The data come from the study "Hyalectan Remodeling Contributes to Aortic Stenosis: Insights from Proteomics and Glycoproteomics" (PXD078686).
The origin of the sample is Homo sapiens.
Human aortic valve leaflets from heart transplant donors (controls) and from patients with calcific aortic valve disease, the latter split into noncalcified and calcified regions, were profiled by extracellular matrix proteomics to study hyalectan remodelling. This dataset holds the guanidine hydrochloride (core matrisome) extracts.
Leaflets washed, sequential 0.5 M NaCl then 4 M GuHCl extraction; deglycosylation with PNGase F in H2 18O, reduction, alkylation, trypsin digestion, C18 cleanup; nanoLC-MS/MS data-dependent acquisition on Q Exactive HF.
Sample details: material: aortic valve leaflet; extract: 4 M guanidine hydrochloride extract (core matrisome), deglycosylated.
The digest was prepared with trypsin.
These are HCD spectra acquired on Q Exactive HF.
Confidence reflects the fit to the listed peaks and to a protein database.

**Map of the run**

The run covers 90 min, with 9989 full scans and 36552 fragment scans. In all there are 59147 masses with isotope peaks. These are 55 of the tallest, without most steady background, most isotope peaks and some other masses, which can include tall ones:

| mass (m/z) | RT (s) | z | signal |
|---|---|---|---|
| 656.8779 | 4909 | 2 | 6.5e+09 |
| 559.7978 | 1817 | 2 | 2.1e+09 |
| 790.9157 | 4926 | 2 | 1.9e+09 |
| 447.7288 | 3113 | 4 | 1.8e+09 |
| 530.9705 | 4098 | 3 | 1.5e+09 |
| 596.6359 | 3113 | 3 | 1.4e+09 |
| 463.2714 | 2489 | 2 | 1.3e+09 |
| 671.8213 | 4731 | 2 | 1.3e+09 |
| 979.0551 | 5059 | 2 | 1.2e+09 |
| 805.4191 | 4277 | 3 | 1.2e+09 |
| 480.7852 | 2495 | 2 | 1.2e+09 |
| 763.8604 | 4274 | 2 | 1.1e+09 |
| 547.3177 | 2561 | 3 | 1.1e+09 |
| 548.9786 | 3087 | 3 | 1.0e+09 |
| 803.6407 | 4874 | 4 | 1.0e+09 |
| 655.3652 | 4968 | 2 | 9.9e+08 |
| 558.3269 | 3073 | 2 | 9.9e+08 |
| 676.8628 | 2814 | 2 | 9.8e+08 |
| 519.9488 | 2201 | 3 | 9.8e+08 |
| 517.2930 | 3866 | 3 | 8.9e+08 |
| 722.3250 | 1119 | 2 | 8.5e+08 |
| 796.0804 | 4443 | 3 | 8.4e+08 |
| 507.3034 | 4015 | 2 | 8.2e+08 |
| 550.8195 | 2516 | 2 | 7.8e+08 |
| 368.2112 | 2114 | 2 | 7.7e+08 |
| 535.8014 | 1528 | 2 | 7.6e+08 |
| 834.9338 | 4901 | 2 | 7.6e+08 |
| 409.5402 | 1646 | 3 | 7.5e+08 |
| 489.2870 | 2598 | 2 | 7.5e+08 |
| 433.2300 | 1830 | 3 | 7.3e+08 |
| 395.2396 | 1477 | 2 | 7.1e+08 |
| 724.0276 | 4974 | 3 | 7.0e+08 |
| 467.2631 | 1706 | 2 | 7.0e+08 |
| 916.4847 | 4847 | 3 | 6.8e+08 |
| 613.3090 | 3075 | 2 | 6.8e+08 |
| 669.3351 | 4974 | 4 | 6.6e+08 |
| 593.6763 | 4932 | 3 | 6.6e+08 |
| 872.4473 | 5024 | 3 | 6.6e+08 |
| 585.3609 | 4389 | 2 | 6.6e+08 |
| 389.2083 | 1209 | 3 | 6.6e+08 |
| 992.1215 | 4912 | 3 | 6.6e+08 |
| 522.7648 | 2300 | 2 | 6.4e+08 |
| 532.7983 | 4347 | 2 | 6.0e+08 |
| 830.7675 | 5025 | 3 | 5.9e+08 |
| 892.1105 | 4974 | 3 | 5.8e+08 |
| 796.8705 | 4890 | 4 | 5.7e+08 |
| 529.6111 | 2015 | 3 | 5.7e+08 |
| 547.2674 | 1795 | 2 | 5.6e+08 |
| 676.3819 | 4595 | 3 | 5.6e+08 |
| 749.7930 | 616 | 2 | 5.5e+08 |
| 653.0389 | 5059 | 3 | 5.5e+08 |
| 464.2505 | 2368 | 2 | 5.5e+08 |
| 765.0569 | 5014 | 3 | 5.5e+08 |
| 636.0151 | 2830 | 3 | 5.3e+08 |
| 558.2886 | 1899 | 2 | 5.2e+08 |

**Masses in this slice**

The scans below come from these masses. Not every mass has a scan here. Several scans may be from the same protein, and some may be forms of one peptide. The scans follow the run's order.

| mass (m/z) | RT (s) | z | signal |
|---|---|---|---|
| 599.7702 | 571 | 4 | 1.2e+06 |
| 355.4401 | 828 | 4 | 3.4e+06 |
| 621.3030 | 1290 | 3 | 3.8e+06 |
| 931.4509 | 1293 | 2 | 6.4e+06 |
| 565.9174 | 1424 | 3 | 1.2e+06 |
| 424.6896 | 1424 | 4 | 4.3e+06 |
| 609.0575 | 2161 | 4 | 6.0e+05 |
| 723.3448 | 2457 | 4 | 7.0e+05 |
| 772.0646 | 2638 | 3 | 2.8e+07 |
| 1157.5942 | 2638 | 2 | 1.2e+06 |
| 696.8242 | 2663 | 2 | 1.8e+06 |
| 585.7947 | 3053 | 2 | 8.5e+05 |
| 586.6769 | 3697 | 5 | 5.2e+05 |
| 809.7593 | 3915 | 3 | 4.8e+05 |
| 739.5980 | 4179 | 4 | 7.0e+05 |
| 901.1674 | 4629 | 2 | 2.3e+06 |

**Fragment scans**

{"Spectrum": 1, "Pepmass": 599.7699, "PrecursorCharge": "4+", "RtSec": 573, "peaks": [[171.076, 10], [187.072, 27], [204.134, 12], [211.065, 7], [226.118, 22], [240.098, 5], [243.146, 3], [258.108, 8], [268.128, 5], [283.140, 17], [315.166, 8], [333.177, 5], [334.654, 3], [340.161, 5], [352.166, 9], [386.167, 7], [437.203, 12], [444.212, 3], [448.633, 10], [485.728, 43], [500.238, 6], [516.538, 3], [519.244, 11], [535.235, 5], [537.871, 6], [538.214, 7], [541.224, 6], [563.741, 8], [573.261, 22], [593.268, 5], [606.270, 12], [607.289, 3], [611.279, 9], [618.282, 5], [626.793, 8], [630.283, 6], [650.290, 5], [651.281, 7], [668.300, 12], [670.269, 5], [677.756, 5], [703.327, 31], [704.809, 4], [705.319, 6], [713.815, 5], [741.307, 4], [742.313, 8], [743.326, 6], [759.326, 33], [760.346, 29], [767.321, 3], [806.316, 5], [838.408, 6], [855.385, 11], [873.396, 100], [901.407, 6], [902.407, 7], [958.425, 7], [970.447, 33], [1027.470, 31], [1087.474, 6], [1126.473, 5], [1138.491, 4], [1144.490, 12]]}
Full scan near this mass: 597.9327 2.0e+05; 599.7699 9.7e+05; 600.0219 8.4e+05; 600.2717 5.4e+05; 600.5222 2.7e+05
Labelled peaks: 204.13 (y2 +GK), 333.18 (y3 +E), 519.24 (y5 +GE), 606.27 (y6 +S), 703.33 (y7 +P), 352.17 (y7^2), 760.35 (y8 +G), 873.40 (y9 +P[Oxidation]), 437.20 (y9^2), 970.45 (y10 +P), 485.73 (y10^2), 1027.47 (y11 +G), 626.79 (y13^2 +PQ), 187.07 (b2 +GE), 573.26 (b6), 630.28 (b7 +G), 759.33 (b8 +E), 1087.47 (b12), 1144.49 (b13 +G), 713.82 (b16^2 +PQG), 315.17 (y3-H2O), 444.21 (y4-H2O), 743.33 (y8-NH3), 855.39 (y9-H2O), 1138.49 (y12-NH3), 618.28 (y13-NH3^2), 535.24 (b12-H2O^2), 1126.47 (b13-H2O), 563.74 (b13-H2O^2), 704.81 (b16-H2O^2), 171.08 (internal P[Oxidation]G), 226.12 (internal PQ), 240.10 (internal P[Oxidation]GS-H2O), 243.15 (internal NK), 258.11 (internal P[Oxidation]GS), 268.13 (internal GPP[Oxidation]), 283.14 (internal GPQ), 340.16 (internal GPQG), 386.17 (internal P[Oxidation]GSAG), 541.22 (internal P[Oxidation]GPSGE)
Proposed sequence: GESGNKGEP[Oxidation]GSAGPQGPP[Oxidation]GPSGEEGK
Estimated confidence: 70%
From: Collagen alpha-2(I) chain (COL1A2, P08123), if the peptide is right

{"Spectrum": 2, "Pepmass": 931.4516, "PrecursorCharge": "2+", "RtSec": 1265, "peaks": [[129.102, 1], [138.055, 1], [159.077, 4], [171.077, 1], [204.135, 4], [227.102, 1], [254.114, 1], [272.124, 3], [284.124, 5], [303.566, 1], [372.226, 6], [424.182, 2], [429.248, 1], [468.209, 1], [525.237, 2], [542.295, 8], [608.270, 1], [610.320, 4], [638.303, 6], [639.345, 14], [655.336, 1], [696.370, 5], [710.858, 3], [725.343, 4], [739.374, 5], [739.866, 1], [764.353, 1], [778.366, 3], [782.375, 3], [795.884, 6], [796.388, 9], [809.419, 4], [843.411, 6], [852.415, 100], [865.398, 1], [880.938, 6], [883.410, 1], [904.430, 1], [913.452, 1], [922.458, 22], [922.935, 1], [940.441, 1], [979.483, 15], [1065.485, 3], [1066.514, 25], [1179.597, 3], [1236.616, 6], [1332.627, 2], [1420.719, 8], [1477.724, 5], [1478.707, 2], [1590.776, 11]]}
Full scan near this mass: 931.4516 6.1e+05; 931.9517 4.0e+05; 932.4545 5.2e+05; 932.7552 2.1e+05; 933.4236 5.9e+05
Labelled peaks: 204.14 (y2 +GK), 372.23 (y4 +PA), 429.25 (y5 +G), 542.30 (y6 +P[Oxidation]), 639.35 (y7 +P), 696.37 (y8 +G), 809.42 (y9 +P[Oxidation]), 922.46 (y10 +P[Oxidation]), 979.48 (y11 +G), 1066.51 (y12 +S), 1179.60 (y13 +I), 1236.62 (y14 +G), 1420.72 (y16 +PS), 710.86 (y16^2), 1477.72 (y17 +G), 739.37 (y17^2), 1590.78 (y18 +P[Oxidation]), 795.88 (y18^2), 852.42 (y19^2 +P[Oxidation]), 880.94 (y20^2 +G), 159.08 (b2 +TG), 272.12 (b3 +P[Oxidation]), 796.39 (b9), 883.41 (b10 +S), 940.44 (b11 +G), 129.10 (y1-H2O), 843.41 (y19-H2O^2), 254.11 (b3-H2O), 424.18 (b5-H2O), 608.27 (b7-H2O), 778.37 (b9-H2O), 865.40 (b10-H2O), 922.94 (p-NH3^2), 171.08 (internal GP[Oxidation]), 227.10 (internal P[Oxidation]P[Oxidation]), 284.12 (internal GP[Oxidation]P[Oxidation]), 468.21 (internal P[Oxidation]P[Oxidation]GPS)
Proposed sequence: TGP[Oxidation]P[Oxidation]GPSGISGP[Oxidation]P[Oxidation]GPP[Oxidation]GPAGK
Estimated confidence: 90%
From: Collagen alpha-2(I) chain (COL1A2, P08123)

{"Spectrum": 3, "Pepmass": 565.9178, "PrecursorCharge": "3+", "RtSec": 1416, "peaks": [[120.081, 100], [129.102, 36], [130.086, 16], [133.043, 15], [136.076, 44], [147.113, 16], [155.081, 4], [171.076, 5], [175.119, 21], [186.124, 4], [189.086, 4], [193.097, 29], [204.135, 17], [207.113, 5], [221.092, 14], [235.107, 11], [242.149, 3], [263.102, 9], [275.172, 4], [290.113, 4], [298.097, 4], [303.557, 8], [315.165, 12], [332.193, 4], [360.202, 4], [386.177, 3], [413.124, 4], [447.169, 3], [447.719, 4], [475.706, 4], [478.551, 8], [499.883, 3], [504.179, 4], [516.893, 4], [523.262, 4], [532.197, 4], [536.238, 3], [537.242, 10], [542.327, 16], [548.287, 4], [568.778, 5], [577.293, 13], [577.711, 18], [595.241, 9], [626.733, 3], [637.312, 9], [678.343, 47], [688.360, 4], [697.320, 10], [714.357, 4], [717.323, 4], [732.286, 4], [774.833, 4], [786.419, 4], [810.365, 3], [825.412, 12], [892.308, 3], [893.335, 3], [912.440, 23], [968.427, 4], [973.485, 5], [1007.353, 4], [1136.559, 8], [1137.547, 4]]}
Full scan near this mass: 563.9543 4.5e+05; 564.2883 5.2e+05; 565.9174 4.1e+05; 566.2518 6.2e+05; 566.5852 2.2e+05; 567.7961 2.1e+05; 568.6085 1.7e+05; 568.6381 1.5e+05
Labelled peaks: 147.11 (y1 +K), 204.14 (y2 +G), 332.19 (y3 +Q), 542.33 (y5 +PL), 973.49 (y8 +C[Carbamidomethyl]RD), 1136.56 (y9 +Y), 568.78 (y9^2), 637.31 (y10^2 +H), 717.32 (y11^2 +C[Carbamidomethyl]), 478.55 (y11^3), 774.83 (y12^2 +D), 516.89 (y12^3), 263.10 (b2 +FD), 577.71 (b8^2), 129.10 (y1-H2O), 130.09 (y1-NH3), 186.12 (y2-H2O), 315.17 (y3-NH3), 235.11 (a2), 242.15 (internal LQ), 298.10 (internal C[Carbamidomethyl]H), 413.12 (internal DC[Carbamidomethyl]H), 120.08 (imm. F), 133.04 (imm. C(cam)), 136.08 (imm. Y)
Proposed sequence: FDC[Carbamidomethyl]HYC[Carbamidomethyl]RDPLQGK
Estimated confidence: 99%
From: Isoform 1 of Four and a half LIM domains protein 1 (FHL1, Q13642-1) (or a close relative)

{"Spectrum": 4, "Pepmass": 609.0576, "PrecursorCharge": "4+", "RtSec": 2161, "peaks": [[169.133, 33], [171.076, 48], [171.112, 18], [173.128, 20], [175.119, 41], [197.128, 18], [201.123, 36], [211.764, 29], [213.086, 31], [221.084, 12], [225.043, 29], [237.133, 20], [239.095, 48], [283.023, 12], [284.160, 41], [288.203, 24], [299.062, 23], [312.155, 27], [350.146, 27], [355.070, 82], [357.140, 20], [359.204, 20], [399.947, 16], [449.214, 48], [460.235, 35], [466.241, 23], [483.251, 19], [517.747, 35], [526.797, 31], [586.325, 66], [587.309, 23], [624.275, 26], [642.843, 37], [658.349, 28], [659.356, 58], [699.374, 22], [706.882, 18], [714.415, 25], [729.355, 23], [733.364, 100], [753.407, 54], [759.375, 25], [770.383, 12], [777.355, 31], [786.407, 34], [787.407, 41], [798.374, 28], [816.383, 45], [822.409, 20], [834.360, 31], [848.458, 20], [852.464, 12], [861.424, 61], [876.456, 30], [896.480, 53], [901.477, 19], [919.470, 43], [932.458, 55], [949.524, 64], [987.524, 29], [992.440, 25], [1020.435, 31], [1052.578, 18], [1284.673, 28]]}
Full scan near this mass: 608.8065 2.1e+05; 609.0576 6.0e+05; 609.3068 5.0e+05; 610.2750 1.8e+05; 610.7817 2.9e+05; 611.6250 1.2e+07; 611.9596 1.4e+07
Labelled peaks: 175.12 (y1 +R), 288.20 (y2 +I), 1284.67 (b11), 642.84 (b11^2)
Proposed sequence: EDVAMARREIISAAEHFSMIR isolated at M+1
Estimated confidence: 35%
From: RNA-binding protein MEX3B (MEX3B, Q6ZN04), if the peptide is right

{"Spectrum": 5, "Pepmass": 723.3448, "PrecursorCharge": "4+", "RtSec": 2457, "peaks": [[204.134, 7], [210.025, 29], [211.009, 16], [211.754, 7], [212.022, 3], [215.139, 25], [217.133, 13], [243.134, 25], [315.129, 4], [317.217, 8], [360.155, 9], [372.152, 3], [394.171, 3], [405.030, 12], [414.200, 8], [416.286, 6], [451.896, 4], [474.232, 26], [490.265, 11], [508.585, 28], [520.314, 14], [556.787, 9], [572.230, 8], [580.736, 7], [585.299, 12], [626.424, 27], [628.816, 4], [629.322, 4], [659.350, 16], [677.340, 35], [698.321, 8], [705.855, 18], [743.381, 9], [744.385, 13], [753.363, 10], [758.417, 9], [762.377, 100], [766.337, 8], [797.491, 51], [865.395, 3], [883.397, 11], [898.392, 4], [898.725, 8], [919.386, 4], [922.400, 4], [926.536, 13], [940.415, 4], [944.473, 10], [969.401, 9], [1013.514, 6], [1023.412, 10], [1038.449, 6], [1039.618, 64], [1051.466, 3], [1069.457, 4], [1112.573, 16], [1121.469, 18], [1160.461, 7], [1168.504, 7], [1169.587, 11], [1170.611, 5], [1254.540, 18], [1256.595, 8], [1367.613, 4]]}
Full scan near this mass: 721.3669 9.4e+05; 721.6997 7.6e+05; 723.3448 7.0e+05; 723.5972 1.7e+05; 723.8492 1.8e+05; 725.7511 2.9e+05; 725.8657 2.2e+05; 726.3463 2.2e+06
Labelled peaks: 474.23 (y4), 659.35 (y6 +GK), 758.42 (y7 +V), 944.47 (y9 +GE), 1112.57 (y11 +PA), 556.79 (y11^2), 1169.59 (y12 +G), 585.30 (y12^2), 628.82 (y13^2 +S), 677.34 (y14^2 +P), 451.90 (y14^3), 705.86 (y15^2 +G), 762.38 (y16^2 +P[Oxidation]), 508.59 (y16^3), 1013.51 (y21^2), 315.13 (b3 +GEQ), 372.15 (b4 +G), 922.40 (b10), 1069.46 (b11 +F), 1254.54 (b13 +QG), 1367.61 (b14 +L), 753.36 (y16-H2O^2), 1256.60 (b27-H2O^2), 629.32 (y13^2 M+1)
Proposed sequence: GEQGP[Oxidation]P[Oxidation]GPP[Oxidation]GFQGLP[Oxidation]GPSGPAGEVGKP[Oxidation]GER
Estimated confidence: 35%
Lower-ranked matches: GEQGPP[Oxidation]GP[Oxidation]P[Oxidation]GFQGLP[Oxidation]GPSGPAGEVGKP[Oxidation]GER, 35%
Positional isomers that this scan does not fully resolve.
From: Collagen alpha-2(I) chain (COL1A2, P08123), if the peptide is right

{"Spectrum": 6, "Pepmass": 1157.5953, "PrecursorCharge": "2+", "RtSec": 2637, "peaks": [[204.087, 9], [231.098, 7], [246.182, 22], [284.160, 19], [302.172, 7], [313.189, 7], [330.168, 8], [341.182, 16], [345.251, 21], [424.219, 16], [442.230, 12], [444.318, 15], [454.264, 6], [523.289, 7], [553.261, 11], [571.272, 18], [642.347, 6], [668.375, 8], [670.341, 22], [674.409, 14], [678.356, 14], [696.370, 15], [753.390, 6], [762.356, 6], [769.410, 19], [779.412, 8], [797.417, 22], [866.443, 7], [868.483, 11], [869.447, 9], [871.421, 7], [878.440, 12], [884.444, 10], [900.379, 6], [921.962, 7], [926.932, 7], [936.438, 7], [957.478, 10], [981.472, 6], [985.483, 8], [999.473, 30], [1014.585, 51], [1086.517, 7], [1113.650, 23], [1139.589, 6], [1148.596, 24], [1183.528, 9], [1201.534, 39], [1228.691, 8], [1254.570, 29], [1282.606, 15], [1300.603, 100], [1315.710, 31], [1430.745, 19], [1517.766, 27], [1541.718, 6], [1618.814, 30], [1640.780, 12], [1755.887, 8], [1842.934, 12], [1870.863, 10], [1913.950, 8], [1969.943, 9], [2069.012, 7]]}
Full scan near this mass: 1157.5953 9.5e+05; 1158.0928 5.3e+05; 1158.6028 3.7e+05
Labelled peaks: 246.18 (y2 +VK), 345.25 (y3 +V), 444.32 (y4 +V), 674.41 (y6 +TE), 1014.59 (y10), 1113.65 (y11 +V), 1228.69 (y12 +D), 1315.71 (y13 +S), 1430.75 (y14 +D), 1517.77 (y15 +S), 1618.81 (y16 +T), 1755.89 (y17 +H), 878.44 (y17^2), 1842.93 (y18 +S), 921.96 (y18^2), 1913.95 (y19 +A), 957.48 (y19^2), 302.17 (b3 +VTT), 696.37 (b7), 797.42 (b8 +T), 884.44 (b9 +S), 999.47 (b10 +D), 1086.52 (b11 +S), 1201.53 (b12 +D), 1300.60 (b13 +V), 1541.72 (b16 +PSG), 1640.78 (b17 +V), 871.42 (b18^2 +T), 1870.86 (b19 +E), 1969.94 (b20 +V), 985.48 (b20^2), 2069.01 (b21 +V), 869.45 (y17-H2O^2), 284.16 (b3-H2O), 454.26 (b5-H2O), 678.36 (b7-H2O), 779.41 (b8-H2O), 866.44 (b9-H2O), 981.47 (b10-H2O), 1183.53 (b12-H2O), 1282.61 (b13-H2O), 762.36 (b16-H2O^2), 926.93 (b19-H2O^2), 668.38 (a7), 1148.60 (p-H2O^2), 231.10 (internal TE), 330.17 (internal VTE), 341.18 (internal VPSG), 442.23 (internal PSGVT), 571.27 (internal PSGVTE)
Proposed sequence: VTTVASHTSDSDVPSGVTEVVVK
Estimated confidence: 99%
From: Clusterin (CLU, P10909)

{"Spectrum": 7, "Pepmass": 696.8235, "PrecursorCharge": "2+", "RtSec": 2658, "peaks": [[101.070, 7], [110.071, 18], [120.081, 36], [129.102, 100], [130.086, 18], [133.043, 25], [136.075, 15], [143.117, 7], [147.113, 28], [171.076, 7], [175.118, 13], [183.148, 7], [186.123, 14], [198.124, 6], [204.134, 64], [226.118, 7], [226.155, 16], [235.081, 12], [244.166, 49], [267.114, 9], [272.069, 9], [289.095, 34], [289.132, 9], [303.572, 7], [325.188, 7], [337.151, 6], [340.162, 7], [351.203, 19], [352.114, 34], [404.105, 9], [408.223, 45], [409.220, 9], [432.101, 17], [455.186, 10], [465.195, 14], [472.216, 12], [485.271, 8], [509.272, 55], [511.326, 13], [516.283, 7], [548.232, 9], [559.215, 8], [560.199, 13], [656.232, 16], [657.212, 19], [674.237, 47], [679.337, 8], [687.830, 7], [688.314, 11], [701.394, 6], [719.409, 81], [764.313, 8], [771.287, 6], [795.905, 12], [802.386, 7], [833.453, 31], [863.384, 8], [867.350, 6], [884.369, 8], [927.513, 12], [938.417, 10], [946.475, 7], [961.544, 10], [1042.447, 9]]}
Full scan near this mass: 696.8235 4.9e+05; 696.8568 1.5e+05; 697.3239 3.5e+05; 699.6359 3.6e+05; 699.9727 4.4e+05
Labelled peaks: 147.11 (y1 +K), 204.13 (y2 +G), 351.20 (y3 +F), 408.22 (y4 +G), 509.27 (y5 +T), 719.41 (y7 +PI), 833.45 (y8 +N), 961.54 (y9 +K), 272.07 (b3 +C[Pyro-carbamidomethyl]AG), 432.10 (b4 +C[Carbamidomethyl]), 560.20 (b5 +K), 674.24 (b6 +N), 771.29 (b7 +P), 884.37 (b8 +I), 1042.45 (b10 +TG), 129.10 (y1-H2O), 130.09 (y1-NH3), 186.12 (y2-H2O), 701.39 (y7-H2O), 656.23 (b6-H2O), 657.21 (b6-NH3), 867.35 (b8-NH3), 404.11 (a4), 688.31 (p-NH3^2), 289.10 (internal AGC[Carbamidomethyl]), 289.13 (internal C[Carbamidomethyl]K), 325.19 (internal NPI), 516.28 (internal PITGF), 120.08 (imm. F), 133.04 (imm. C(cam))
Proposed sequence: C[Pyro-carbamidomethyl]AGC[Carbamidomethyl]KNPITGFGK
Estimated confidence: 70%
From: Isoform 1 of Four and a half LIM domains protein 1 (FHL1, Q13642-1) (or a close relative), if the peptide is right

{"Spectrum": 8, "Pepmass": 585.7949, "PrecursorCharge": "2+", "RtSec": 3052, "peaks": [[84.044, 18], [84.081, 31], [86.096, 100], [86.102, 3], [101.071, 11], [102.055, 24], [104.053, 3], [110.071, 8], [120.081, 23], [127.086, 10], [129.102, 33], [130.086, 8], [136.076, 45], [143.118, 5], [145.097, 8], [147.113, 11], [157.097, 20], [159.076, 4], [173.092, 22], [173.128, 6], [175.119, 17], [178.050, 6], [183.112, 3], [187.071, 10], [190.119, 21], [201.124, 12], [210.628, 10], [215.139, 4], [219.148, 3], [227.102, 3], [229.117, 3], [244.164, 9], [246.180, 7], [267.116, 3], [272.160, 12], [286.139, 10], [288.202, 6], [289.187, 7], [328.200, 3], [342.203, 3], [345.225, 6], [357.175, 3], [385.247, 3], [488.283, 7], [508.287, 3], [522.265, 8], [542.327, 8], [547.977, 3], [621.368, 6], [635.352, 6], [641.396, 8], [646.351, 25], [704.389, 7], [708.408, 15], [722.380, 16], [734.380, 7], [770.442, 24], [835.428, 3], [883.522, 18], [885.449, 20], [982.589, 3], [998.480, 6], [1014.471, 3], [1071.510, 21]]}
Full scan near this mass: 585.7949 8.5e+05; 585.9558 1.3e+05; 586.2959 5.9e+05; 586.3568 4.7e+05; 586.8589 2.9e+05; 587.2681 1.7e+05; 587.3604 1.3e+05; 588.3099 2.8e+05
Labelled peaks: 175.12 (y1 +R), 288.20 (y2 +L), 704.39 (y6), 835.43 (y7 +M), 998.48 (y8 +Y), 173.09 (b2 +TA), 145.10 (a2), 84.04 (imm. E-H2O), 86.10 (imm. L/I), 102.06 (imm. E), 104.05 (imm. M), 136.08 (imm. Y)
Proposed sequence: TAYMELSSLR
Estimated confidence: 70%
From: Immunoglobulin heavy variable 1-69D (IGHV1-69D, A0A0B4J2H0) (or a close relative), if the peptide is right

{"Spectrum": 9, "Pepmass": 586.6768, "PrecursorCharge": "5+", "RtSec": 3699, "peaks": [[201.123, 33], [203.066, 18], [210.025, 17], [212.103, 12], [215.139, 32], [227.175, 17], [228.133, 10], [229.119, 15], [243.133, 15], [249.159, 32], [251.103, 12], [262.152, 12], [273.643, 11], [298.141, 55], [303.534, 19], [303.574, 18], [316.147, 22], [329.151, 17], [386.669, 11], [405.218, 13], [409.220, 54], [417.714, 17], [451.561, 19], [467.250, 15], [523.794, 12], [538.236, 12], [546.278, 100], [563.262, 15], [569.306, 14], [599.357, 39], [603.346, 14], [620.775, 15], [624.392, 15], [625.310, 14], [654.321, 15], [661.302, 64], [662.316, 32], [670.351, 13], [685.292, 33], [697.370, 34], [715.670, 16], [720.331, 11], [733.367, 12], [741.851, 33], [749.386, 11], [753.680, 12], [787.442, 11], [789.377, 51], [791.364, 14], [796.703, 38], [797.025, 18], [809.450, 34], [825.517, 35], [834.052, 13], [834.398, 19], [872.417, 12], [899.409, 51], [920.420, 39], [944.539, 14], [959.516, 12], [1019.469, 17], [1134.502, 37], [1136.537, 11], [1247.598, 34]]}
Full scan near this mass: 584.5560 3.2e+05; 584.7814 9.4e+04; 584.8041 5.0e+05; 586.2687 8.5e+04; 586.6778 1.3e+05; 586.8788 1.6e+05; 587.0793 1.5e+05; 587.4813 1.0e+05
Labelled peaks: 262.15 (y2 +SR), 409.22 (y3 +F), 546.28 (y4 +H), 273.64 (y4^2), 661.30 (y5 +D), 789.38 (y6 +Q), 920.42 (y7 +M), 1019.47 (y8 +V), 1134.50 (y9 +D), 1247.60 (y10 +L), 753.68 (y18^3), 834.40 (y20^3 +LE), 229.12 (b2 +ID), 316.15 (b3 +S), 386.67 (y6-NH3^2), 298.14 (b3-H2O), 201.12 (a2)
Proposed sequence: IDSLLEN[Deamidated]DRQQTHMLDVMQDHFSR
Estimated confidence: 50%
Lower-ranked matches: IDSLLENDRQQ[Deamidated]THMLDVMQDHFSR, 15%; IDSLLENDRQ[Deamidated]QTHMLDVMQDHFSR, 15%; IDSLLENDR[Deamidated]QQTHMLDVMQDHFSR, 5%
Positional isomers that this scan does not fully resolve.
From: Clusterin (CLU, P10909)

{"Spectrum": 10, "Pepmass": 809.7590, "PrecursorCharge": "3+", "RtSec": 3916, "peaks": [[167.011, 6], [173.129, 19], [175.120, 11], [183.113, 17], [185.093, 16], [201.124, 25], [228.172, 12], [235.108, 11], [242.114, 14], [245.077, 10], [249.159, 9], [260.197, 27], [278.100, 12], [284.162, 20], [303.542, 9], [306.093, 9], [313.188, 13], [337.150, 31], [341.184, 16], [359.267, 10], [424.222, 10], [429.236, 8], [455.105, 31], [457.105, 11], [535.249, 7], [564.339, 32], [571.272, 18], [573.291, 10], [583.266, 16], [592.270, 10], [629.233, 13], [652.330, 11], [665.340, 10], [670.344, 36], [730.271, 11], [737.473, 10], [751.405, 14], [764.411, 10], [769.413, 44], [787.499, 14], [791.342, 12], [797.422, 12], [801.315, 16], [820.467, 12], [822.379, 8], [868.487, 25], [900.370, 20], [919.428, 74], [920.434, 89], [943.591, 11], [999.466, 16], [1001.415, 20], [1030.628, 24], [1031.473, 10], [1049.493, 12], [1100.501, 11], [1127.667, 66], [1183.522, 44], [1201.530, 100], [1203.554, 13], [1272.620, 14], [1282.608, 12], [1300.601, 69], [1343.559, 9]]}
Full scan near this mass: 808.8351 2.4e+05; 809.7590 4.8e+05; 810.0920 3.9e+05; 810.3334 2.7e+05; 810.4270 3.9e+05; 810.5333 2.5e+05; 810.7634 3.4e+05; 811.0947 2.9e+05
Compared with scan 6, this peptide measures about 113.08 Da heavier. Shared peaks include that scan's b8, b10, b12 and b13. Shifted by that mass: that scan's y2 to 359.27 (y3 here), y6 to 787.50 (y7 here), y10 to 1127.67 (y11 here).
Labelled peaks: 260.20 (y2 +KL), 359.27 (y3 +V), 787.50 (y7), 943.59 (y9 +GV), 1030.63 (y10 +S), 1127.67 (y11 +P), 564.34 (y11^2), 201.12 (b2 +VT), 797.42 (b8), 999.47 (b10 +SD), 1201.53 (b12 +SD), 1300.60 (b13 +V), 183.11 (b2-H2O), 284.16 (b3-H2O), 1183.52 (b12-H2O), 592.27 (b12-H2O^2), 1282.61 (b13-H2O), 173.13 (a2), 242.11 (internal PSG), 341.18 (internal VPSG), 429.24 (internal VTEV), 571.27 (internal PSGVTE)
Proposed sequence: VTTVASHTSDSDVPSGVTEVVVKL
Estimated confidence: 90%
From: Clusterin (CLU, P10909)

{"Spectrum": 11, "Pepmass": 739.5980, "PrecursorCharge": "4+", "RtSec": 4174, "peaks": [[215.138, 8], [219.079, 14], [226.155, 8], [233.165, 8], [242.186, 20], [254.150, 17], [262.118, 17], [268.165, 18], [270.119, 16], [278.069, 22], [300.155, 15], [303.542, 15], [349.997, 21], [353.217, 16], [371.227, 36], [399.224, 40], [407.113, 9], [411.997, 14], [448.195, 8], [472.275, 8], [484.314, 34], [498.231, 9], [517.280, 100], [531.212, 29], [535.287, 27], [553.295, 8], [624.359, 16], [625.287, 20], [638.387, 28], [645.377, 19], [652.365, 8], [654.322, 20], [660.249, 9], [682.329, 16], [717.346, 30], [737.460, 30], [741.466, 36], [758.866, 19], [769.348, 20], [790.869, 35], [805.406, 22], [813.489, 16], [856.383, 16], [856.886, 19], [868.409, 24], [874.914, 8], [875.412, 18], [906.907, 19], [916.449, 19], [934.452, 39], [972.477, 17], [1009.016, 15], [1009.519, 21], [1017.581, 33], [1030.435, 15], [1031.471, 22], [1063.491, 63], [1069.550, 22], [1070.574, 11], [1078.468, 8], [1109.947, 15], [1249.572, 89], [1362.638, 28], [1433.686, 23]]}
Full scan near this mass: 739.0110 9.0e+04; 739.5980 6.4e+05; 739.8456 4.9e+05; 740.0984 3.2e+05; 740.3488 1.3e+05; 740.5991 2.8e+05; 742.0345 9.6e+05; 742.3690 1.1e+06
Labelled peaks: 517.28 (y4), 645.38 (y5 +K), 805.41 (y6 +C[Carbamidomethyl]), 934.45 (y7 +E), 1063.49 (y8 +E), 1249.57 (y9 +W), 625.29 (y9^2), 1362.64 (y10 +L), 1433.69 (y11 +A), 717.35 (y11^2), 790.87 (y12^2 +M[Oxidation]), 856.38 (y13^2 +M), 906.91 (y14^2 +T), 242.19 (b2 +LK), 371.23 (b3 +E), 484.31 (b4 +L), 638.39 (b6 +PG), 737.46 (b7 +V), 916.45 (y7-H2O), 758.87 (y12-CH4SO^2), 874.91 (y14-CH4SO^2), 353.22 (b3-H2O), 219.08 (internal M[Oxidation]A), 226.16 (internal KP), 254.15 (internal PGV), 268.17 (internal LPG), 856.89 (y13^2 M+1), 875.41 (y14-CH4SO^2 M+1)
Proposed sequence: LKELPGVC[Carbamidomethyl]N[Deamidated]ETMM[Oxidation]ALWEEC[Carbamidomethyl]KPC[Carbamidomethyl]LK isolated at M+2
Estimated confidence: 85%
From: Clusterin (CLU, P10909)

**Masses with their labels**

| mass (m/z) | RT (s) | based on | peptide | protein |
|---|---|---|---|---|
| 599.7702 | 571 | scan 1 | GESGNKGEP[Oxidation]GSAGPQGPP[Oxidation]GPSGEEGK (uncertain) | COL1A2, if the peptide is right |
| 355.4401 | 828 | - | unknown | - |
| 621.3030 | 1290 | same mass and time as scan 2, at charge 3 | TGP[Oxidation]P[Oxidation]GPSGISGP[Oxidation]P[Oxidation]GPP[Oxidation]GPAGK | COL1A2 |
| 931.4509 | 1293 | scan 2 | TGP[Oxidation]P[Oxidation]GPSGISGP[Oxidation]P[Oxidation]GPP[Oxidation]GPAGK | COL1A2 |
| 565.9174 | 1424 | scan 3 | FDC[Carbamidomethyl]HYC[Carbamidomethyl]RDPLQGK | FHL1 (or a close relative) |
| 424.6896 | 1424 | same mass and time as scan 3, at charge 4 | FDC[Carbamidomethyl]HYC[Carbamidomethyl]RDPLQGK | FHL1 (or a close relative) |
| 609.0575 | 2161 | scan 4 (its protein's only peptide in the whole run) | EDVAMARREIISAAEHFSMIR isolated at M+1 (only a guess) | MEX3B, if the peptide is right (rests on one peptide) |
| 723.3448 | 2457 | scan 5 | GEQGP[Oxidation]P[Oxidation]GPP[Oxidation]GFQGLP[Oxidation]GPSGPAGEVGKP[Oxidation]GER (only a guess) | COL1A2, if the peptide is right |
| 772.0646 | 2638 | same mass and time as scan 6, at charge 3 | VTTVASHTSDSDVPSGVTEVVVK | CLU |
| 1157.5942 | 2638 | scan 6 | VTTVASHTSDSDVPSGVTEVVVK | CLU |
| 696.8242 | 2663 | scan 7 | C[Pyro-carbamidomethyl]AGC[Carbamidomethyl]KNPITGFGK (uncertain) | FHL1 (or a close relative), if the peptide is right |
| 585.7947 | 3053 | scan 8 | TAYMELSSLR (uncertain) | IGHV1-69D (or a close relative), if the peptide is right |
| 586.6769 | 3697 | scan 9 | IDSLLEN[Deamidated]DRQQTHMLDVMQDHFSR (site uncertain) | CLU |
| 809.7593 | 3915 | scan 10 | VTTVASHTSDSDVPSGVTEVVVKL | CLU |
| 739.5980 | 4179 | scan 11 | LKELPGVC[Carbamidomethyl]N[Deamidated]ETMM[Oxidation]ALWEEC[Carbamidomethyl]KPC[Carbamidomethyl]LK isolated at M+2 | CLU |
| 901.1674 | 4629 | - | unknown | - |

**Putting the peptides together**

- Scans 6, 9, 10 and 11: 4 peptides of Clusterin (CLU, P10909). These scans cover residues 95-118, 159-182 and 386-409 of its 449 residues.